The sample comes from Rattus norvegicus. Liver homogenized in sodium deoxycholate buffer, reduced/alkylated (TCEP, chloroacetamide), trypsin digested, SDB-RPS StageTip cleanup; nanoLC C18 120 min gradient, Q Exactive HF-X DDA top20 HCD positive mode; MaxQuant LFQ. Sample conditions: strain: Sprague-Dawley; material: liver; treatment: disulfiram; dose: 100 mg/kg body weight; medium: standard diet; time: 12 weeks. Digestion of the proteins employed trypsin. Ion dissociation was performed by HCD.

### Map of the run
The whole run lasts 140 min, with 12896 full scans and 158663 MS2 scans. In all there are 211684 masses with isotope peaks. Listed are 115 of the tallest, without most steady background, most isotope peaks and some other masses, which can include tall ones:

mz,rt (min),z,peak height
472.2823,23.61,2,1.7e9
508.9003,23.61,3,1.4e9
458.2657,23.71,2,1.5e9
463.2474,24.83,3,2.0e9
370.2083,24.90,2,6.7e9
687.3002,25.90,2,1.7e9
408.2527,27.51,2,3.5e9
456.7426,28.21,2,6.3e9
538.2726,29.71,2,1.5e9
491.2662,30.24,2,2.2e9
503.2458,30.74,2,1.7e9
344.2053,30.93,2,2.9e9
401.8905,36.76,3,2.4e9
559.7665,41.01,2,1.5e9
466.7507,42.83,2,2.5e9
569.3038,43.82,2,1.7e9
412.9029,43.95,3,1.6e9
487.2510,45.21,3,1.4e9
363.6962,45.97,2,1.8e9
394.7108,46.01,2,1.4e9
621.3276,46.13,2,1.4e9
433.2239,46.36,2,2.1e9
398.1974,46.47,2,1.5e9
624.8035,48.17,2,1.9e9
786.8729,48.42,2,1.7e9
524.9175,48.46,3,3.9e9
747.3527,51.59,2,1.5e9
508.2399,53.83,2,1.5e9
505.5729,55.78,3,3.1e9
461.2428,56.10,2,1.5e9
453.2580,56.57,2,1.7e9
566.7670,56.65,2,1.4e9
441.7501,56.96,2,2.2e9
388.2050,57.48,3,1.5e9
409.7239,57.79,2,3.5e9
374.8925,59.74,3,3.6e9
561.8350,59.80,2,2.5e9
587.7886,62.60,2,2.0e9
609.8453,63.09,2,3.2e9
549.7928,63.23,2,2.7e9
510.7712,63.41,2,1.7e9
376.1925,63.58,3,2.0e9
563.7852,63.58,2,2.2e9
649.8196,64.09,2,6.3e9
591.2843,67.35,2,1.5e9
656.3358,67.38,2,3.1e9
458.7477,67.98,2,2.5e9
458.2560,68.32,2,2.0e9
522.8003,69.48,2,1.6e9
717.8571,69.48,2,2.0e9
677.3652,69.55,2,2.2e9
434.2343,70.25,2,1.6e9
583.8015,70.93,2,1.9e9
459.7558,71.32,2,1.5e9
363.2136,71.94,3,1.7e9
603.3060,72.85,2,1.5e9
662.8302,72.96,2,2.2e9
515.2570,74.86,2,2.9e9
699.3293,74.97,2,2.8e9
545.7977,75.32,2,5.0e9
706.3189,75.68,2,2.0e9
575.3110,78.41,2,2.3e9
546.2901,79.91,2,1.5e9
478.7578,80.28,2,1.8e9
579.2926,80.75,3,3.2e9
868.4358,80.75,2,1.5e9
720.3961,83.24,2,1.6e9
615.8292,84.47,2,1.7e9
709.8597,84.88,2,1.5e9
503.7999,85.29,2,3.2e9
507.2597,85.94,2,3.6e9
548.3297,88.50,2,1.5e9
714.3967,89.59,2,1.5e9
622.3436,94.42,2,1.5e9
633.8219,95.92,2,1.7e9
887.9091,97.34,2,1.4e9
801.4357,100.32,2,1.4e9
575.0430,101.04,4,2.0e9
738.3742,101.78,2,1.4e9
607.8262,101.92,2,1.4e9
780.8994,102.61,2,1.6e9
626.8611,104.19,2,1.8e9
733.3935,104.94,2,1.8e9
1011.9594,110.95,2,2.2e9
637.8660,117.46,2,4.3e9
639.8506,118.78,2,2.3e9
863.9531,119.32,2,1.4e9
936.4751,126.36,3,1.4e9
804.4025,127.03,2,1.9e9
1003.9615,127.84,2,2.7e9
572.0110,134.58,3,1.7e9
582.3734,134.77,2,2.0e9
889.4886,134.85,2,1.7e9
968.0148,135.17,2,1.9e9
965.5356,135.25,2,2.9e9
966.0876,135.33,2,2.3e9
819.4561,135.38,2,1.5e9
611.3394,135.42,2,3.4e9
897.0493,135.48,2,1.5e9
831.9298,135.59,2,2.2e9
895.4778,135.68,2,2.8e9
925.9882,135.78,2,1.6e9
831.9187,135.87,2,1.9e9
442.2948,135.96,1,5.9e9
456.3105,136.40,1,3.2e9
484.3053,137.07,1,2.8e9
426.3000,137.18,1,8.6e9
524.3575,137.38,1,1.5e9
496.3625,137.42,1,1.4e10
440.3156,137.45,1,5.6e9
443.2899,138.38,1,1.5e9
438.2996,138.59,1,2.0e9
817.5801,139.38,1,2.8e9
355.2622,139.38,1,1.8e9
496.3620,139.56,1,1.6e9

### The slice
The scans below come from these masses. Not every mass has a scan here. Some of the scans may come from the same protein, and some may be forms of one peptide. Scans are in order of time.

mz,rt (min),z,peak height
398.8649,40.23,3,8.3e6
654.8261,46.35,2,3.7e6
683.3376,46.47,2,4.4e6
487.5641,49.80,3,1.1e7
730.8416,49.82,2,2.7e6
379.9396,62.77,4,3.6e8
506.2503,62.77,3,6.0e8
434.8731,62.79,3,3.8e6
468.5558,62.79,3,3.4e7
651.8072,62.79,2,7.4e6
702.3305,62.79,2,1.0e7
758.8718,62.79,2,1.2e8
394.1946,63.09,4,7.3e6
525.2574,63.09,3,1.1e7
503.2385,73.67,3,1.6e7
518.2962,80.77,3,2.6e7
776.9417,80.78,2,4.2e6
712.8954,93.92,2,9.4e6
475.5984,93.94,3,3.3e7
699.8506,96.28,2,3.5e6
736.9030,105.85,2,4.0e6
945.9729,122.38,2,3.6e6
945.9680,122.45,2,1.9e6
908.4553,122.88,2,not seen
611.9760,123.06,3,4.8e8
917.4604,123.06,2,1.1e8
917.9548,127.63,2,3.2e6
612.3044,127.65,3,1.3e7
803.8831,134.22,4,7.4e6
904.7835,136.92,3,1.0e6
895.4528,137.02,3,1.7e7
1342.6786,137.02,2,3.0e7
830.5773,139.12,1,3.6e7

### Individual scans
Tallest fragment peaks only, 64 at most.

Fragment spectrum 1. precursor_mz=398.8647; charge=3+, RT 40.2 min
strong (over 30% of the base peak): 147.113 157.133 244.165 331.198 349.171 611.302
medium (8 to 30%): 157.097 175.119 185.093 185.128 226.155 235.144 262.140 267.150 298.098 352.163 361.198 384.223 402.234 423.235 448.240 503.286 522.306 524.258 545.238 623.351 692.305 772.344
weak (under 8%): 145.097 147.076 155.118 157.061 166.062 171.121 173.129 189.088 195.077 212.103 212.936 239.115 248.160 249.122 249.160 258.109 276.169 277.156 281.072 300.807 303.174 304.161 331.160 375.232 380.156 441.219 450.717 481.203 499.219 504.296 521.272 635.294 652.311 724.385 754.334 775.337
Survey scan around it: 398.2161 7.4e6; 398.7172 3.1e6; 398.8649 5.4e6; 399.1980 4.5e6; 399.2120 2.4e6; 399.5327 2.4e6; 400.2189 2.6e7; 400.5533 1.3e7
Putative peptide: FFKN(-nh3)GDTASPK (medium, 70%)
Protein: Protein disulfide-isomerase (P4hb, P04785), if the peptide is right
Matched peaks: y1 (147.113) | y3-H2O^2+ (157.097) | y2-H2O (226.155) | y2 (244.165) | a2 (267.150) | y3 (331.198) | y4-H2O (384.223) | y4 (402.234) | b3 (423.235) | y9^2+ (450.717) | y5 (503.286) | y10^2+ (524.258) | b6 (692.305) | y8-H2O (754.334) | y8 (772.344) | b7-H2O (775.337)

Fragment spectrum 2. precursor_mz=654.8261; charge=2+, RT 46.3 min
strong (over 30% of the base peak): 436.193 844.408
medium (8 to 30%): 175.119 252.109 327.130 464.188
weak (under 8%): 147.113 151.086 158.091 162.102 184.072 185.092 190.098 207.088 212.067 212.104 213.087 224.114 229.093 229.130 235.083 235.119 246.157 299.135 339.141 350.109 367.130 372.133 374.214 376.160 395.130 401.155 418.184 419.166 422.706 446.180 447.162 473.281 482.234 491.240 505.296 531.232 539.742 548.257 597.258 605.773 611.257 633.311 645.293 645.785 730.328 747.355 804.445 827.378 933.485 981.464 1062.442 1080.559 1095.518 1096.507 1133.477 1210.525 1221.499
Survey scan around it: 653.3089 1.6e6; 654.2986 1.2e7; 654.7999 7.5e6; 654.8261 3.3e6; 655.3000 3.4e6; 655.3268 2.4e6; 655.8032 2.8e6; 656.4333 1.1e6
Putative peptide: NNFEGEITKEK (fairly high, 90%)
Protein: Protein disulfide-isomerase (P4hb, P04785)
Matched peaks: y1 (147.113) | b2-NH3 (212.067) | b2 (229.093) | y6^2+ (374.214) | b3 (376.160) | y4 (505.296) | y7 (804.445) | y8 (933.485) | y9 (1080.559)

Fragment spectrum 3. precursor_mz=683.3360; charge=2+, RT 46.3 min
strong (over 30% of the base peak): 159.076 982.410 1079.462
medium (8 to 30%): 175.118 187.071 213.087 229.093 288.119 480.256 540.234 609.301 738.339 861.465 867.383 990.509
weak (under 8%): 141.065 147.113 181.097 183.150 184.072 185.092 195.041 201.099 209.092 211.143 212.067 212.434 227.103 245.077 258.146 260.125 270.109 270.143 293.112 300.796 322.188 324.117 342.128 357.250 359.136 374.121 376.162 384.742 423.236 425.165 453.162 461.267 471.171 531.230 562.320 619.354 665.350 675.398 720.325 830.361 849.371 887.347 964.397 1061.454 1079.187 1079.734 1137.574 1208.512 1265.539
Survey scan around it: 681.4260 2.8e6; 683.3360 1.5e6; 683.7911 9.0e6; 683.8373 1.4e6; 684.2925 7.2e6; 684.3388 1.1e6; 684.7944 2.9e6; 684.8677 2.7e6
Putative peptide: NNFEGEITK(cam)EK (low, 40%)
Protein: Protein disulfide-isomerase (P4hb, P04785), if the peptide is right
Matched peaks: y1 (147.113) | a2 (201.099) | b2-NH3 (212.067) | b2 (229.093) | y2-H2O (258.146) | b3-NH3 (359.136) | b3 (376.162) | y3 (461.267) | y4 (562.320) | y5 (675.398) | y7 (861.465) | y8 (990.509) | y9 (1137.574)

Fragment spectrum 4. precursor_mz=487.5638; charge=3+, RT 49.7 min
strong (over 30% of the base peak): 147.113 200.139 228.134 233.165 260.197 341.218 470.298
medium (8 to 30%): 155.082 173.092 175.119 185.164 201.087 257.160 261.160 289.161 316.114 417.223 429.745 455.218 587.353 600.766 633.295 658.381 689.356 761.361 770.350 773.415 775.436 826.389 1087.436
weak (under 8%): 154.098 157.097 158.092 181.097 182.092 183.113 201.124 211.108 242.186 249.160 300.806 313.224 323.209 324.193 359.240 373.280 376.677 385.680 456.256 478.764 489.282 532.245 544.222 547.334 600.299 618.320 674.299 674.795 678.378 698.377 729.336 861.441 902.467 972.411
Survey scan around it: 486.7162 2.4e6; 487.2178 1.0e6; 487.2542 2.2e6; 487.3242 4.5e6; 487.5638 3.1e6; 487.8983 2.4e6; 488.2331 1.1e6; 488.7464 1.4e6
Putative peptide: IFIDSDHTDNQR (high, 99%)
Protein: Protein disulfide-isomerase (P4hb, P04785)
Matched peaks: y1-NH3 (158.092) | y1 (175.119) | a2 (233.165) | b2 (261.160) | y6-H2O^2+ (376.677) | y6^2+ (385.680) | y3 (417.223) | y4 (532.245) | y9^2+ (544.222) | y10^2+ (600.766) | y5 (633.295) | y11^2+ (674.299) | y11^2+ iso1 (674.795) | y6 (770.350) | y8 (972.411) | y9 (1087.436)

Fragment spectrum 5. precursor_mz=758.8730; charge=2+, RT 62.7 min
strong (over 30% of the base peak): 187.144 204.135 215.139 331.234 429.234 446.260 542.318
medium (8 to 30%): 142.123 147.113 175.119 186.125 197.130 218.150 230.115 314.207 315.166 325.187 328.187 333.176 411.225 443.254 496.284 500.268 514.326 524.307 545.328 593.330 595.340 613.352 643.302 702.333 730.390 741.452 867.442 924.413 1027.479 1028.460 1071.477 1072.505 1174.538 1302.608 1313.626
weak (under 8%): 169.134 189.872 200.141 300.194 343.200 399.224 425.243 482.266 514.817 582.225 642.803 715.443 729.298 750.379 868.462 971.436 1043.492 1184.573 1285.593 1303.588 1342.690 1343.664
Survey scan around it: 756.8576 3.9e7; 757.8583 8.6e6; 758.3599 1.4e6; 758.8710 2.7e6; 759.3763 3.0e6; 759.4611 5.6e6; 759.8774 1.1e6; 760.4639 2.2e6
Putative peptide: ITQFC(cam)HHFLEGK (high, 99%)
Protein: Protein disulfide-isomerase (P4hb, P04785)
Matched peaks: y1 (147.113) | y2-H2O (186.125) | a2 (187.144) | b2-H2O (197.130) | y2 (204.135) | b2 (215.139) | int. TQ (230.115) | y3-H2O (315.166) | b3-H2O (325.187) | y3 (333.176) | b3 (343.200) | y4-NH3 (429.234) | y4 (446.260) | int. FC(cam)HH (582.225) | y5 (593.330) | y10-H2O^2+ (642.803) | y10-NH3^2+ (643.302) | y11^2+ (702.333) | y6 (730.390) | y7 (867.442) | b7 (924.413) | y8 (1027.479) | a8 (1043.492) | b8 (1071.477) | y9 (1174.538) | b9 (1184.573) | y10-NH3 (1285.593) | y10 (1302.608) | b10 (1313.626)

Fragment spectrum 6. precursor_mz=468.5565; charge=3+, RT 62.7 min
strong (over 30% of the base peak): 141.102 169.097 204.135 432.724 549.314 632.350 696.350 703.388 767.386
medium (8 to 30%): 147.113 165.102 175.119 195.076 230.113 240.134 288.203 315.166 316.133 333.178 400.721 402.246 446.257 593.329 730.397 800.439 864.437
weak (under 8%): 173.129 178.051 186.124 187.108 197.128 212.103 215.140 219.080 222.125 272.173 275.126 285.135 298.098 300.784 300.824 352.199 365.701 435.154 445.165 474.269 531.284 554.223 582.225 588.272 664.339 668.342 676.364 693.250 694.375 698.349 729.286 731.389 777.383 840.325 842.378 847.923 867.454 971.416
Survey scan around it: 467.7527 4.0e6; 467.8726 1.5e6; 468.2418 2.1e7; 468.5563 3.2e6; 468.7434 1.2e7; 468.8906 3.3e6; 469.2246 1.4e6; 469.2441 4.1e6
Against scan 5, this peptide measures about 113.08 Da lighter. The two peak together, so the shorter may have broken off the longer in the ion source. The peaks in common include that scan's y1, y2, y3, y4, y5, y6 and y7. Moved by the same mass: that scan's b3 to 230.113 (b2 here).
Putative peptide: TQFC(cam)HHFLEGK (high, 99%)
Protein: Protein disulfide-isomerase (P4hb, P04785)
Matched peaks: y1 (147.113) | y2-H2O (186.124) | y2-NH3 (187.108) | y2 (204.135) | b2-H2O (212.103) | b2 (230.113) | y3-H2O (315.166) | y3 (333.178) | y6^2+ (365.701) | y4 (446.257) | y5 (593.329) | y6 (730.397) | y7 (867.454)

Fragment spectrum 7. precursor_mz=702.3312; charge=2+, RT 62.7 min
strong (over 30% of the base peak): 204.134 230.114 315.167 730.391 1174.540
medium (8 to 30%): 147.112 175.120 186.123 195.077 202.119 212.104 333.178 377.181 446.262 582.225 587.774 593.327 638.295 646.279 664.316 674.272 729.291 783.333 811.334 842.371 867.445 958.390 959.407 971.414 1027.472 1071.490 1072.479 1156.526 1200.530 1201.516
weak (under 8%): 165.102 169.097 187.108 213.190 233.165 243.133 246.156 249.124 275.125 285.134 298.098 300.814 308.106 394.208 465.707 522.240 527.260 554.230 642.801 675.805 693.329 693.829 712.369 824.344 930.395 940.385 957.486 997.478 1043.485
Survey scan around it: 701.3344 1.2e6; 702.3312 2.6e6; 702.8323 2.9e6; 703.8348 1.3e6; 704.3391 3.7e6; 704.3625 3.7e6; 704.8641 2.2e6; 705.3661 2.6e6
The same neutral mass as scan 6, in a different charge state and at about the same time. Shared peaks include that scan's b2, y1, y2, y3, y4, y5, y6 and y7.
Putative peptide: TQFC(cam)HHFLEGK (high, 99%)
Protein: Protein disulfide-isomerase (P4hb, P04785)
Matched peaks: y1 (147.112) | y2-H2O (186.123) | y2-NH3 (187.108) | a2 (202.119) | y2 (204.134) | b2-H2O (212.104) | b2 (230.114) | int. LE (243.133) | int. HH (275.125) | int. HF (285.134) | int. C(cam)H (298.098) | int. FC(cam) (308.106) | y3-H2O (315.167) | y3 (333.178) | b3 (377.181) | y4 (446.262) | int. HFLE (527.260) | int. FC(cam)HH (582.225) | y9^2+ (587.774) | y5 (593.327) | y10-H2O^2+ (642.801) | a5 (646.279) | b5 (674.272) | prec-H2O^2+ (693.329) | prec-NH3^2+ (693.829) | y6-H2O (712.369) | y6 (730.391) | a6 (783.333) | b6 (811.334) | y7 (867.445) | b7-H2O (940.385) | b7 (958.390) | y8 (1027.472) | a8 (1043.485) | b8 (1071.490) | y9-H2O (1156.526) | y9 (1174.540) | b9 (1200.530)

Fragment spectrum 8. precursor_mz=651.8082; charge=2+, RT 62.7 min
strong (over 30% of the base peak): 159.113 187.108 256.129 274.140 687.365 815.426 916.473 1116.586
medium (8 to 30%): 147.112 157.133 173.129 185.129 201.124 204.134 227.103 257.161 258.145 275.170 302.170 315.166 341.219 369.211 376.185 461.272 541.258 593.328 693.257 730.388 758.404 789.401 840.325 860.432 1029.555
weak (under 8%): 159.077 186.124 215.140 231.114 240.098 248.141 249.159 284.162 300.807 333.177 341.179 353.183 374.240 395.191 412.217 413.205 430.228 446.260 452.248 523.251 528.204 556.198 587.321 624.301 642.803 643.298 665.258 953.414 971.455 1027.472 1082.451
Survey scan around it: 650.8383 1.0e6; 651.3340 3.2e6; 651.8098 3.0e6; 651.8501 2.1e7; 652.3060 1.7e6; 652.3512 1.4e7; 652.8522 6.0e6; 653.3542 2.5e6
Relative to scan 6, the neutral mass is about 101.05 Da lighter. The two peak together, so the shorter may have broken off the longer in the ion source. The peaks in common include that scan's y1, y2, y3, y4, y5 and y6.
Putative peptide: QFC(cam)HHFLEGK (high, 99%)
Protein: Protein disulfide-isomerase (P4hb, P04785)
Matched peaks: y1 (147.112) | y2-H2O (186.124) | y2-NH3 (187.108) | y2 (204.134) | a2 (248.141) | y3-H2O (315.166) | y3 (333.177) | y4 (446.260) | b4-NH3 (556.198) | y5 (593.328) | prec-H2O^2+ (642.803) | prec-NH3^2+ (643.298) | b5-NH3 (693.257) | y6 (730.388) | b6-NH3 (840.325) | b7-NH3 (953.414) | y8 (1027.472) | b8-NH3 (1082.451)

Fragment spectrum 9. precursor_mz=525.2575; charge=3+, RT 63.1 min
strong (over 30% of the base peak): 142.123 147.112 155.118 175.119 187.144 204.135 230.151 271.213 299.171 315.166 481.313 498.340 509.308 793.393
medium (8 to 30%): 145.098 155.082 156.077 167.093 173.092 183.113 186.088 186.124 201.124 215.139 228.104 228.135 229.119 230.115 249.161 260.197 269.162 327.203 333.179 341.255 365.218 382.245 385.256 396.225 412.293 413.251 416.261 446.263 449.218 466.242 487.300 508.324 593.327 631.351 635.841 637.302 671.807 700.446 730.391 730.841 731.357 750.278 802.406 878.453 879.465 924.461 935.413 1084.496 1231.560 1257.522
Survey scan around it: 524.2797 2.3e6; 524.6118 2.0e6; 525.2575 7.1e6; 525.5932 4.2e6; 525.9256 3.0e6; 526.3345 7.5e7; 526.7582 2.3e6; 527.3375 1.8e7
Compared with scan 5, this peptide measures about 57.02 Da heavier. Recurring here: that scan's b2, y1, y2, y3, y4, y5 and y6. Shifted by that mass, divided by the ion's charge: scan 5's y7 to 924.461, y8 to 1084.496, y9 to 1231.560, y11^2+ to 730.841.
Putative peptide: ITQFC(cam)H(cam)HFLEGK (fairly high, 90%)
Protein: Protein disulfide-isomerase (P4hb, P04785)
Matched peaks: y1 (147.112) | y3^2+ (167.093) | y2-H2O (186.124) | a2 (187.144) | y2 (204.135) | b2 (215.139) | y3-H2O (315.166) | y3 (333.179) | y4 (446.263) | y5 (593.327) | y10-NH3^2+ (671.807) | y6 (730.391) | y11^2+ (730.841) | y7 (924.461) | y8 (1084.496) | y9 (1231.560)

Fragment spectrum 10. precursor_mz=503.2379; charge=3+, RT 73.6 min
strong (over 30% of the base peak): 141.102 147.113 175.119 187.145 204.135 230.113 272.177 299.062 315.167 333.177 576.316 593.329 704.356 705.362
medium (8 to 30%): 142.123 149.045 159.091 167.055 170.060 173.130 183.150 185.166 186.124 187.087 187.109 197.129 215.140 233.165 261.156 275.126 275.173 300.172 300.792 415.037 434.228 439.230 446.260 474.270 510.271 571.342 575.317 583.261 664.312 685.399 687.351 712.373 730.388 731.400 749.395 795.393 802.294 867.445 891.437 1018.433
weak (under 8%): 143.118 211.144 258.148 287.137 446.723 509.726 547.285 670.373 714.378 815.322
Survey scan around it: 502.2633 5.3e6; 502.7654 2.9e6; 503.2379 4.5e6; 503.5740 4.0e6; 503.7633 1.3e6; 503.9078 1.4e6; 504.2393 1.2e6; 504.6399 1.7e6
Relative to scan 5, the neutral mass is about 9.04 Da lighter. The peaks in common include that scan's b2, y1, y2, y3, y4, y5, y6 and y7. Shifted by that mass: that scan's y8 to 1018.433.
Putative peptide: ITQFC(triox)HHFLEGK (fairly high, 90%)
Protein: Protein disulfide-isomerase (P4hb, P04785)
Matched peaks: y1 (147.113) | y2-H2O (186.124) | y2-NH3 (187.109) | a2 (187.145) | b2-H2O (197.129) | y2 (204.135) | b2 (215.140) | y3-H2O (315.167) | y3 (333.177) | y7^2+ (434.228) | y4 (446.260) | y8^2+ (509.726) | y5-H2O (575.317) | y9^2+ (583.261) | y5 (593.329) | y6-H2O (712.373) | y6 (730.388) | y7 (867.445) | y8 (1018.433)

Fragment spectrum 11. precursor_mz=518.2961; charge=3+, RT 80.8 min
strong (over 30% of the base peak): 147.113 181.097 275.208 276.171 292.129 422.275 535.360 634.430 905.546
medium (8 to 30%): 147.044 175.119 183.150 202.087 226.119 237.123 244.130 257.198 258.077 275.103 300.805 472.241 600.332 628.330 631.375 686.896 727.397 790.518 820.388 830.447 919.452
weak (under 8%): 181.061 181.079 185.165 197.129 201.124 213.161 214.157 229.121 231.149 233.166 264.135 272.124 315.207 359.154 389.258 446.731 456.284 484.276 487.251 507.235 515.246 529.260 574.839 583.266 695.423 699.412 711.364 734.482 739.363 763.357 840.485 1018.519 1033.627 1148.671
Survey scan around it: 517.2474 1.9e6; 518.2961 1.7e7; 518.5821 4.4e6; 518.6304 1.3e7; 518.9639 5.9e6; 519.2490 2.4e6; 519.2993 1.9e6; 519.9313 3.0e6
Putative peptide: YQLDKDGVVLFKK (high, 99%)
Protein: Protein disulfide-isomerase (P4hb, P04785)
Matched peaks: y1 (147.113) | int. VL-CO (185.165) | int. VL (213.161) | int. DK (244.130) | y2-H2O (257.198) | a2 (264.135) | int. DGV (272.124) | b2-NH3 (275.103) | y2 (275.208) | int. FK (276.171) | b2 (292.129) | int. DKD (359.154) | int. LFK (389.258) | y3 (422.275) | int. LDKD (472.241) | y4 (535.360) | y10^2+ (574.839) | y11^2+ (631.375) | y5 (634.430) | y12-NH3^2+ (686.896) | b6 (763.357) | y7 (790.518) | b7 (820.388) | y8 (905.546) | b8 (919.452) | b9 (1018.519) | y9 (1033.627) | y10 (1148.671)

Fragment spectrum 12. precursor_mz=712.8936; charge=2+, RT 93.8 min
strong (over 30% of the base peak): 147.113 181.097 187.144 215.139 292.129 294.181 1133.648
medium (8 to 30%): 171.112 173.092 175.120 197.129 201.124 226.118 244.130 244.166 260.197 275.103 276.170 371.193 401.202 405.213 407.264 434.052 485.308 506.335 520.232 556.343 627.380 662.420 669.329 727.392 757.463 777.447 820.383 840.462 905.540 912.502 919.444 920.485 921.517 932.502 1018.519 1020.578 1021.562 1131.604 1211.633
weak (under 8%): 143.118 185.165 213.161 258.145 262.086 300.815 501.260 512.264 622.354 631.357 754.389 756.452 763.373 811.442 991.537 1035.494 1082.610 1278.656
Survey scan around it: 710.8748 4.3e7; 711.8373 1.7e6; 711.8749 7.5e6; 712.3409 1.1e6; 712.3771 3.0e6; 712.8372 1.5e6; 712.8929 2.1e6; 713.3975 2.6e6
Relative to scan 11, the neutral mass is about 128.09 Da lighter. Shared peaks include scan 11's b2, b6, b7, b8, b9 and y1. Shifted by that mass: scan 11's y3 to 294.181 (y2 here), y4 to 407.264 (y3 here), y5 to 506.335 (y4 here), y7 to 662.420 (y6 here), y8 to 777.447 (y7 here).
Putative peptide: YQLDKDGVVLFK (high, 99%)
Protein: Protein disulfide-isomerase (P4hb, P04785)
Matched peaks: y1 (147.113) | int. VL-CO (185.165) | int. VL (213.161) | int. DK (244.130) | b2-NH3 (275.103) | y2-H2O (276.170) | b2 (292.129) | y2 (294.181) | int. DGVV (371.193) | b3 (405.213) | y3 (407.264) | y4 (506.335) | b4 (520.232) | y11-H2O^2+ (622.354) | y11^2+ (631.357) | y6 (662.420) | b6 (763.373) | y7 (777.447) | b7 (820.383) | y8 (905.540) | b8 (919.444) | b9 (1018.519) | y9 (1020.578) | b10 (1131.604) | y10 (1133.648) | b11 (1278.656)

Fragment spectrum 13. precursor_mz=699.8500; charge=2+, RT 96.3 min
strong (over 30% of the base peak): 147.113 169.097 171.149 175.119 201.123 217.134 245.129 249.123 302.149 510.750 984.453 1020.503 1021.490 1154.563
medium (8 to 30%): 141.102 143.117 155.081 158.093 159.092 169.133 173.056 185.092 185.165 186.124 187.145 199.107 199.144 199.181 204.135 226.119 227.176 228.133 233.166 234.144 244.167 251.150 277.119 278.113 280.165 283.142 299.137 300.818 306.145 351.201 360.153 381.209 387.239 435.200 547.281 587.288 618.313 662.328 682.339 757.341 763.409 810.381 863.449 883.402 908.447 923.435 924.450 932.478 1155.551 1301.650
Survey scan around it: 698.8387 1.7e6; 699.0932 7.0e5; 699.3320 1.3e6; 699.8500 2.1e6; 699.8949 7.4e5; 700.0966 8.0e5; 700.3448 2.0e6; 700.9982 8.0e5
Putative peptide: PFGITSNSDVFSK (high, 99%)
Protein: Protein disulfide-isomerase (P4hb, P04785)
Matched peaks: y1 (147.113) | a2 (217.134) | y2 (234.144) | b2 (245.129) | b3 (302.149) | y3 (381.209) | y6 (682.339) | y8 (883.402) | y9 (984.453) | y11 (1154.563) | y12 (1301.650)

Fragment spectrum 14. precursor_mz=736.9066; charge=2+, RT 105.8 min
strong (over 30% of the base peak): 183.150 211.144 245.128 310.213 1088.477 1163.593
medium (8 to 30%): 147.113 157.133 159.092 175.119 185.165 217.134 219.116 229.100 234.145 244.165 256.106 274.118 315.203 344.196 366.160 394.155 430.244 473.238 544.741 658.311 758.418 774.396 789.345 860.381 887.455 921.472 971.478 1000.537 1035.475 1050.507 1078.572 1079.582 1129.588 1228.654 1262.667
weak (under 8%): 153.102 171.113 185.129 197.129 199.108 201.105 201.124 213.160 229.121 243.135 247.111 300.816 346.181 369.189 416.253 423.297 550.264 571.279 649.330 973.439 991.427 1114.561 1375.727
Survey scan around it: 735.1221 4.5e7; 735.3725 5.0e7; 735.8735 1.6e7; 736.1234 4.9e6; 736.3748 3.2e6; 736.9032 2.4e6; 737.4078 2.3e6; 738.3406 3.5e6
Putative peptide: PLVIEFTEQTAPK (high, 99%)
Protein: Protein disulfide-isomerase (P4hb, P04785)
Matched peaks: y1 (147.113) | a2 (183.150) | int. LV-CO (185.165) | b2 (211.144) | int. LV (213.160) | int. IE (243.135) | y2 (244.165) | b3 (310.213) | y3 (315.203) | y4 (416.253) | b4 (423.297) | y7 (774.396) | y8 (921.472) | y9 (1050.507) | y10 (1163.593) | y11 (1262.667)

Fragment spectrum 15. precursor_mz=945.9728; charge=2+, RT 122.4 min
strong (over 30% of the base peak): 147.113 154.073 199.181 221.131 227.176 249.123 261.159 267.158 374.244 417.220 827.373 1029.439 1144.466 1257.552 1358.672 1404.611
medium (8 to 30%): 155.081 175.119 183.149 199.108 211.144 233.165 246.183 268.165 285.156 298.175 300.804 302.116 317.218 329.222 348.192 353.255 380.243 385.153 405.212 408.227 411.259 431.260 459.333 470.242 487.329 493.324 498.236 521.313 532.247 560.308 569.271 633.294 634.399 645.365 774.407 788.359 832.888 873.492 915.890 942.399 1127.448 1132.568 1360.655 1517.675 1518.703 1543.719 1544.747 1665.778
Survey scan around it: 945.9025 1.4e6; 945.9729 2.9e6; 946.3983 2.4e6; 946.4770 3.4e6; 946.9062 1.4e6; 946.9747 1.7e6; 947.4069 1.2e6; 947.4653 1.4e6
Compared with scan 4, the neutral mass is about 430.26 Da heavier. Recurring here: scan 4's y1, y3, y4 and y5. Shifted by that mass: that scan's y9 to 1517.675 (y12 here).
Putative peptide: ILFIFIDSDH(cam)TDNQR (fairly high, 90%)
Protein: Protein disulfide-isomerase (P4hb, P04785)
Matched peaks: y1 (175.119) | a2 (199.181) | b2 (227.176) | int. LF-CO (233.165) | int. LF (261.159) | b3 (374.244) | int. FIF (408.227) | y3 (417.220) | a4 (459.333) | b4 (487.329) | int. LFIF (521.313) | y4 (532.247) | y5 (633.294) | b5 (634.399) | y6 (827.373) | y13^2+ (832.888) | y7 (942.399) | y8 (1029.439) | y9-NH3 (1127.448) | y9 (1144.466) | y10 (1257.552) | y11 (1404.611) | y12 (1517.675)

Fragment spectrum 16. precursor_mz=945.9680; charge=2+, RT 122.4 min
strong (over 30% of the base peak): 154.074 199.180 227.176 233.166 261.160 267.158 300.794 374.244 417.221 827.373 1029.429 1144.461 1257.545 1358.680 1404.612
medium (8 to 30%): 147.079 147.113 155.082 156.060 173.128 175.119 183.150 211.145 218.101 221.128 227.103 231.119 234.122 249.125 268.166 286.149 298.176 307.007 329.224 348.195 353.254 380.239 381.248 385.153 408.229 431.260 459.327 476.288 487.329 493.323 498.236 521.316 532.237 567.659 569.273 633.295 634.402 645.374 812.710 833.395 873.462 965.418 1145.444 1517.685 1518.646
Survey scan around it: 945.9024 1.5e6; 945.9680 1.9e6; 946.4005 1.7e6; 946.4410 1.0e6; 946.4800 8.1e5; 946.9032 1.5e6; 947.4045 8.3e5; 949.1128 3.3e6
The same precursor as scan 15 and at about the same time. The peaks in common include that scan's y3, y5, y6, y8, y9, y10, y11 and y12.
Putative peptide: ILFIFIDSDH(cam)TDNQR (medium, 75%)
Protein: Protein disulfide-isomerase (P4hb, P04785), if the peptide is right
Matched peaks: y1 (175.119) | a2 (199.180) | b2 (227.176) | int. LF-CO (233.166) | int. LF (261.160) | y2-NH3 (286.149) | b3 (374.244) | int. FIF (408.229) | y3 (417.221) | b4 (487.329) | y5 (633.295) | b5 (634.402) | y6 (827.373) | y8 (1029.429) | y9 (1144.461) | y10 (1257.545) | y11 (1404.612) | y12 (1517.685)

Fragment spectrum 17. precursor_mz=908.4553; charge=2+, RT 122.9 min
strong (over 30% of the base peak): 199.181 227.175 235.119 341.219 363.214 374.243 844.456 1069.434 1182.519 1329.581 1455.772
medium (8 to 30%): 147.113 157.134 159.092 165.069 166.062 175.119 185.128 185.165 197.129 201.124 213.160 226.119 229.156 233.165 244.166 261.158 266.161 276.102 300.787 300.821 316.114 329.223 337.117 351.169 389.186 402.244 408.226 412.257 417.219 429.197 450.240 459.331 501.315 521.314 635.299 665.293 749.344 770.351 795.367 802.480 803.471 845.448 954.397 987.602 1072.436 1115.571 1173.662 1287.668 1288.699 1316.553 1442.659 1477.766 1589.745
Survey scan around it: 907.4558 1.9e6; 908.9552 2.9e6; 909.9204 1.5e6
Compared with scan 15, the neutral mass is about 75.04 Da lighter. The peaks in common include that scan's b2, b3, y1 and y3. Moved by the same mass: that scan's y8 to 954.397, y9 to 1069.434, y10 to 1182.519, y11 to 1329.581, y12 to 1442.659.
Putative peptide: ILFIFIDSD(-h2o)HTDNQR (low, 60%); alternatively ILFIFIDS(-h2o)DHTDNQR (very low, 25%)
Protein: Protein disulfide-isomerase (P4hb, P04785)
Matched peaks (best match): y1 (175.119) | a2 (199.181) | b2 (227.175) | b3 (374.243) | int. FIF (408.226) | y3 (417.219) | int. LFIF (521.314) | y11^2+ (665.293) | y6 (770.351) | y13^2+ (795.367) | y8 (954.397) | y9 (1069.434) | y10 (1182.519) | y11 (1329.581) | y12 (1442.659) | y13 (1589.745)

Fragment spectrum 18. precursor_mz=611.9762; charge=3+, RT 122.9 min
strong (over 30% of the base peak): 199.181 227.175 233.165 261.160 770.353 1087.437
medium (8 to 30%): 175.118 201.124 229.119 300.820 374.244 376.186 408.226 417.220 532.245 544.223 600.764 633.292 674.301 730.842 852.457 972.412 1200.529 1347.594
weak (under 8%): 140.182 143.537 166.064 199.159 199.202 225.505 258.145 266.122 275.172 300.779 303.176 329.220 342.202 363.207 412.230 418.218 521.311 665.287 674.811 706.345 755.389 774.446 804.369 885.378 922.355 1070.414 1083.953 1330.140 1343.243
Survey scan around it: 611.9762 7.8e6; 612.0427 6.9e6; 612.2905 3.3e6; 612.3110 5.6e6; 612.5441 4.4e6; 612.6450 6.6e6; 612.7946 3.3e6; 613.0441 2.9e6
Relative to scan 15, the neutral mass is about 57.02 Da lighter. Recurring here: scan 15's b2, b3, y1, y3, y4 and y5. Moved by the same mass: scan 15's y6 to 770.353, y7 to 885.378, y8 to 972.412, y9 to 1087.437, y10 to 1200.529.
Putative peptide: ILFIFIDSDHTDNQR (high, 99%)
Protein: Protein disulfide-isomerase (P4hb, P04785)
Matched peaks: y1 (175.118) | a2 (199.181) | int. ID-CO (201.124) | b2 (227.175) | int. ID (229.119) | int. LF-CO (233.165) | int. LF (261.160) | y2 (303.176) | b3 (374.244) | int. FID (376.186) | int. FIF (408.226) | y3 (417.220) | int. LFIF (521.311) | y4 (532.245) | y9^2+ (544.223) | y10^2+ (600.764) | y5 (633.292) | y11-H2O^2+ (665.287) | y11^2+ (674.301) | y12^2+ (730.842) | y6 (770.353) | y13^2+ (804.369) | y7 (885.378) | y8 (972.412) | y9-NH3 (1070.414) | y9 (1087.437) | y10 (1200.529) | y11 (1347.594)

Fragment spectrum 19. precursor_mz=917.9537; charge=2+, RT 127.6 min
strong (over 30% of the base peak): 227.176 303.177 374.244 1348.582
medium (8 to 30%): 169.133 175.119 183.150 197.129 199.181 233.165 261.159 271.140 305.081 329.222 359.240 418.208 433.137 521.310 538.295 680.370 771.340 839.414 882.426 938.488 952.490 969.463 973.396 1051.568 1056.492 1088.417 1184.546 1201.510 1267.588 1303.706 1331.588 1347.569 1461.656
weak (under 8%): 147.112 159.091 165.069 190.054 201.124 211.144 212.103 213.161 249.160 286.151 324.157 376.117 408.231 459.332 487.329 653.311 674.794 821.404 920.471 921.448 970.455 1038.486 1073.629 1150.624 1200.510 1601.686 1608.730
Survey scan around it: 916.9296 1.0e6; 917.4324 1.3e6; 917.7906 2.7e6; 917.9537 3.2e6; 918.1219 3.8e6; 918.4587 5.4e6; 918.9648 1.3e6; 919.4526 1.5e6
Compared with scan 18, the neutral mass is about 0.99 Da heavier. The peaks in common include scan 18's b2, b3, y1 and y2. Moved by the same mass: that scan's y3 to 418.208, y6 to 771.340, y8 to 973.396, y9 to 1088.417, y10 to 1201.510.
Putative peptide: ILFIFIDSDHTDN(deam)QR (high, 99%)
Protein: Protein disulfide-isomerase (P4hb, P04785)
Matched peaks: y1 (175.119) | a2 (199.181) | b2 (227.176) | int. LF-CO (233.165) | int. LF (261.159) | y2-NH3 (286.151) | y2 (303.177) | b3 (374.244) | int. FIF (408.231) | y3 (418.208) | a4 (459.332) | b4 (487.329) | int. LFIF (521.310) | y11^2+ (674.794) | y6 (771.340) | y8 (973.396) | y9 (1088.417) | y10 (1201.510) | y11 (1348.582) | y12 (1461.656) | y13 (1608.730)

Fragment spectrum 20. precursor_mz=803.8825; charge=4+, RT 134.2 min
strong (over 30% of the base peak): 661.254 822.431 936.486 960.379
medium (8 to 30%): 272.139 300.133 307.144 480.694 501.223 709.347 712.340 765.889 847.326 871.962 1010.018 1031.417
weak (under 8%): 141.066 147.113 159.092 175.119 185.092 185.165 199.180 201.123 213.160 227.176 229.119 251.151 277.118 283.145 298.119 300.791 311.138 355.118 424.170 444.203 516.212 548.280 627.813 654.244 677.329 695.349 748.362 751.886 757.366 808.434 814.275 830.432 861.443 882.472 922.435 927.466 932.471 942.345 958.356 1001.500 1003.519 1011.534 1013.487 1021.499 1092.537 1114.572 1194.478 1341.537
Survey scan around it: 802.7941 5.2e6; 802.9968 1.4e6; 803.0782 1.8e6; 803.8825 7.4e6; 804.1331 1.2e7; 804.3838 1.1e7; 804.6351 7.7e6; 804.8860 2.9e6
Putative peptide: KSNFAEALAAHNYLLVEFYAP(ox)WC(cam)GHC(cam)K (medium, 80%); alternatively KSNFAEALAAHNYLLVEFYAPW(ox)C(cam)GHC(cam)K (very low, 10%)
Protein: Protein disulfide-isomerase (P4hb, P04785)
Matched peaks (best match): y1 (147.113) | imm(W) (159.092) | int. AP(ox) (185.092) | int. LV-CO (185.165) | int. LL-CO (199.180) | int. VE-CO (201.123) | int. LV (213.160) | int. LL (227.176) | int. VE (229.119) | int. P(ox)W-CO (272.139) | int. EF (277.118) | int. FY-CO (283.145) | int. P(ox)W (300.133) | y2 (307.144) | int. FY (311.138) | int. C(cam)GH (355.118) | y6^2+ (424.170) | y3 (444.203) | y7^2+ (480.694) | y4 (501.223) | y8^2+ (516.212) | b5 (548.280) | b12^2+ (627.813) | int. P(ox)WC(cam)GH (654.244) | y5 (661.254) | b6 (677.329) | b13^2+ (709.347) | b7 (748.362) | b14-NH3^2+ (757.366) | b14^2+ (765.889) | int. P(ox)WC(cam)GHC(cam) (814.275) | b15^2+ (822.431) | y6 (847.326) | b8 (861.443) | b16^2+ (871.962) | b9 (932.471) | b17^2+ (936.486) | y7 (960.379) | b18-NH3^2+ (1001.500) | b10 (1003.519) | b18^2+ (1010.018) | y8 (1031.417) | y9 (1194.478) | y10 (1341.537)

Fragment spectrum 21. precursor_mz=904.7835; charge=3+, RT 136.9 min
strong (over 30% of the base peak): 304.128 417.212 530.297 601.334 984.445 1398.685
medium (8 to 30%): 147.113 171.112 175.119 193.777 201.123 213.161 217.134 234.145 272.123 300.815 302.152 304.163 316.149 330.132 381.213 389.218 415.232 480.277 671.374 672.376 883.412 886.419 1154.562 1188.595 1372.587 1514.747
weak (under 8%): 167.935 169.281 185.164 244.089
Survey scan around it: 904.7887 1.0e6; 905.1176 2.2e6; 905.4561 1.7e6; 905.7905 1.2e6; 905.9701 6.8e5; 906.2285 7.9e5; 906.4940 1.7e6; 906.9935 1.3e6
Against scan 13, this peptide measures about 1313.64 Da heavier. Shared peaks include scan 13's y1, y2, y3, y8 and y11.
Putative peptide: (fo)-QFLLAAEAVDDIPFGITSNSDVFSK (fairly high, 90%)
Protein: Protein disulfide-isomerase (P4hb, P04785)
Matched peaks: y1 (147.113) | int. AV (171.112) | y2 (234.145) | int. AAE (272.123) | int. PFG (302.152) | b2 (304.128) | int. VDD (330.132) | y3 (381.213) | a3 (389.218) | int. IPFG (415.232) | b3 (417.212) | y4 (480.277) | b4 (530.297) | b5 (601.334) | b6 (672.376) | y8 (883.412) | y11 (1154.562) | y13 (1398.685)

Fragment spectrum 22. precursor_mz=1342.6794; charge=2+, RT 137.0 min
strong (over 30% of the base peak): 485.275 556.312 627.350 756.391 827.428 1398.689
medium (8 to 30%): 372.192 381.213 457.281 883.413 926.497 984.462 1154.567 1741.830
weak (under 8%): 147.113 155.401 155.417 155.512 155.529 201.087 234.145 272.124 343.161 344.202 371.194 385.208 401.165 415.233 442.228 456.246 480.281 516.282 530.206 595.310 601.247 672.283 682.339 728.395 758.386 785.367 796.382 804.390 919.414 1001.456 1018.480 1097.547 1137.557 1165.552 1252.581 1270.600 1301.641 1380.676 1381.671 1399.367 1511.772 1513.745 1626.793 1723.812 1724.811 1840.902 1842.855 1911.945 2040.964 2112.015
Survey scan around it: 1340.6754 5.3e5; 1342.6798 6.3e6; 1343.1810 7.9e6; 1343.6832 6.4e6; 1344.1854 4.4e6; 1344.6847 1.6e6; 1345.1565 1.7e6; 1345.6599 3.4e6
Compared with scan 21, the neutral mass is about 27.98 Da lighter. Recurring here: scan 21's y1, y2, y3, y4, y8, y11 and y13.
Putative peptide: QFLLAAEAVDDIPFGITSNSDVFSK (high, 99%)
Protein: Protein disulfide-isomerase (P4hb, P04785)
Matched peaks: y1 (147.113) | int. AE (201.087) | y2 (234.145) | int. AAE (272.124) | int. AAEA (343.161) | int. AEAV (371.194) | b3-NH3 (372.192) | y3 (381.213) | int. LAAE (385.208) | int. AVDD (401.165) | int. IPFG (415.233) | y4 (480.281) | b4-NH3 (485.275) | int. PFGIT (516.282) | b5-NH3 (556.312) | y5 (595.310) | b6-NH3 (627.350) | y6 (682.339) | y14^2+ (756.391) | y7 (796.382) | b8-NH3 (827.428) | y8 (883.413) | b9-NH3 (926.497) | y9 (984.462) | y10 (1097.547) | y11 (1154.567) | y12 (1301.641) | y13-H2O (1380.676) | y13-NH3 (1381.671) | y13 (1398.689) | y14 (1511.772) | b14-NH3 (1513.745) | y15 (1626.793) | y16-H2O (1723.812) | y16-NH3 (1724.811) | y16 (1741.830) | y17 (1840.902) | y18 (1911.945) | y19 (2040.964) | y20 (2112.015)

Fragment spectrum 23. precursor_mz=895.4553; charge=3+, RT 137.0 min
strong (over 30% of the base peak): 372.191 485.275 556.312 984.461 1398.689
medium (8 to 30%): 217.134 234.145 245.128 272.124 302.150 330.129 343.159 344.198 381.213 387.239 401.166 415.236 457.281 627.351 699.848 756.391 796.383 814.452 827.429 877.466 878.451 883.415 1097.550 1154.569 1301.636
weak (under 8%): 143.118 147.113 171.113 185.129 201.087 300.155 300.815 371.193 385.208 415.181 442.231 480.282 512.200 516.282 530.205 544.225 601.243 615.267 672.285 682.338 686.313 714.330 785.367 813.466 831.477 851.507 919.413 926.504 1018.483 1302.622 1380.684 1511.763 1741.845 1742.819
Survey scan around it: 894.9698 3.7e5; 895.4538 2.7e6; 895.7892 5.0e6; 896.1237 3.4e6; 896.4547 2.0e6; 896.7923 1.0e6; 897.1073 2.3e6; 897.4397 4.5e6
Same neutral mass as scan 22, at another charge and at about the same time. Shared peaks include that scan's y8, y9, y10, y11, y12, y13, y14 and y14^2+.
Putative peptide: QFLLAAEAVDDIPFGITSNSDVFSK (high, 99%)
Protein: Protein disulfide-isomerase (P4hb, P04785)
Matched peaks: int. AV-CO (143.118) | y1 (147.113) | int. AV (171.113) | int. LA (185.129) | int. AE (201.087) | int. PF-CO (217.134) | y2 (234.145) | int. PF (245.128) | int. AAE (272.124) | int. EAV (300.155) | int. PFG (302.150) | int. VDD (330.129) | int. AAEA (343.159) | int. AEAV (371.193) | b3-NH3 (372.191) | y3 (381.213) | int. LAAE (385.208) | int. AVDD (401.166) | int. EAVD (415.181) | int. IPFG (415.236) | y4 (480.282) | b4-NH3 (485.275) | int. PFGIT (516.282) | b5-NH3 (556.312) | b6-NH3 (627.351) | y6 (682.338) | y13^2+ (699.848) | y14^2+ (756.391) | y7 (796.383) | b8-NH3 (827.429) | y8 (883.415) | b9-NH3 (926.504) | y9 (984.461) | y10 (1097.550) | y11 (1154.569) | y12 (1301.636) | y13-H2O (1380.684) | y13 (1398.689) | y14 (1511.763)

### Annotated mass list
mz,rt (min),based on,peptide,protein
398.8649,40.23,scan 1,FFKN(-nh3)GDTASPK (uncertain),"P4hb, if the peptide is right"
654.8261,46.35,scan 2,NNFEGEITKEK,P4hb
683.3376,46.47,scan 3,NNFEGEITK(cam)EK (only a guess),"P4hb, if the peptide is right"
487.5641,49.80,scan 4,IFIDSDHTDNQR,P4hb
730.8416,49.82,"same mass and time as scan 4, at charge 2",IFIDSDHTDNQR,P4hb
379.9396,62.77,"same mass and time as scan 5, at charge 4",ITQFC(cam)HHFLEGK,P4hb
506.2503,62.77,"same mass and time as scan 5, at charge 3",ITQFC(cam)HHFLEGK,P4hb
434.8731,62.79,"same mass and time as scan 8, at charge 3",QFC(cam)HHFLEGK,P4hb
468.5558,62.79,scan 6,TQFC(cam)HHFLEGK,P4hb
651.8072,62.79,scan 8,QFC(cam)HHFLEGK,P4hb
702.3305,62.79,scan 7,TQFC(cam)HHFLEGK,P4hb
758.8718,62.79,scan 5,ITQFC(cam)HHFLEGK,P4hb
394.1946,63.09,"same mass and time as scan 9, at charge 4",ITQFC(cam)H(cam)HFLEGK,P4hb
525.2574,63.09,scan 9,ITQFC(cam)H(cam)HFLEGK,P4hb
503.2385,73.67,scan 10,ITQFC(triox)HHFLEGK,P4hb
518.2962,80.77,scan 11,YQLDKDGVVLFKK,P4hb
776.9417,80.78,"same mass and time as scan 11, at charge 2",YQLDKDGVVLFKK,P4hb
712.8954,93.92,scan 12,YQLDKDGVVLFK,P4hb
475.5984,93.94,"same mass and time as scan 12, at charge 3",YQLDKDGVVLFK,P4hb
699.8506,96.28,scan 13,PFGITSNSDVFSK,P4hb
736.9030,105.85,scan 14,PLVIEFTEQTAPK,P4hb
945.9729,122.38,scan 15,ILFIFIDSDH(cam)TDNQR,P4hb
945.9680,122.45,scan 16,ILFIFIDSDH(cam)TDNQR (uncertain),"P4hb, if the peptide is right"
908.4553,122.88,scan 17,ILFIFIDSD(-h2o)HTDNQR (site uncertain),P4hb
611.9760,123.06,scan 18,ILFIFIDSDHTDNQR,P4hb
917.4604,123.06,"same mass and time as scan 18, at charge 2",ILFIFIDSDHTDNQR,P4hb
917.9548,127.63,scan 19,ILFIFIDSDHTDN(deam)QR,P4hb
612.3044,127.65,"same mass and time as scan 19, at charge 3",ILFIFIDSDHTDN(deam)QR,P4hb
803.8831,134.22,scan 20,KSNFAEALAAHNYLLVEFYAP(ox)WC(cam)GHC(cam)K (site uncertain),P4hb
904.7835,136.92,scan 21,(fo)-QFLLAAEAVDDIPFGITSNSDVFSK,P4hb
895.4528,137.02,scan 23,QFLLAAEAVDDIPFGITSNSDVFSK,P4hb
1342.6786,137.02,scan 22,QFLLAAEAVDDIPFGITSNSDVFSK,P4hb
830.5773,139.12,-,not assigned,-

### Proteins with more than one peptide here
- Scans 2, 4, 5, 6, 7, 8, 9, 10, 11, 12, 13, 14, 15, 17, 18, 19, 20, 21, 22 and 23: 12 peptides of Protein disulfide-isomerase (P4hb, P04785). These scans cover residues 33-59, 173-210, 216-226, 237-249, 288-302 and 341-352 of its 509 residues. Scans 1, 3 and 16 may belong here too.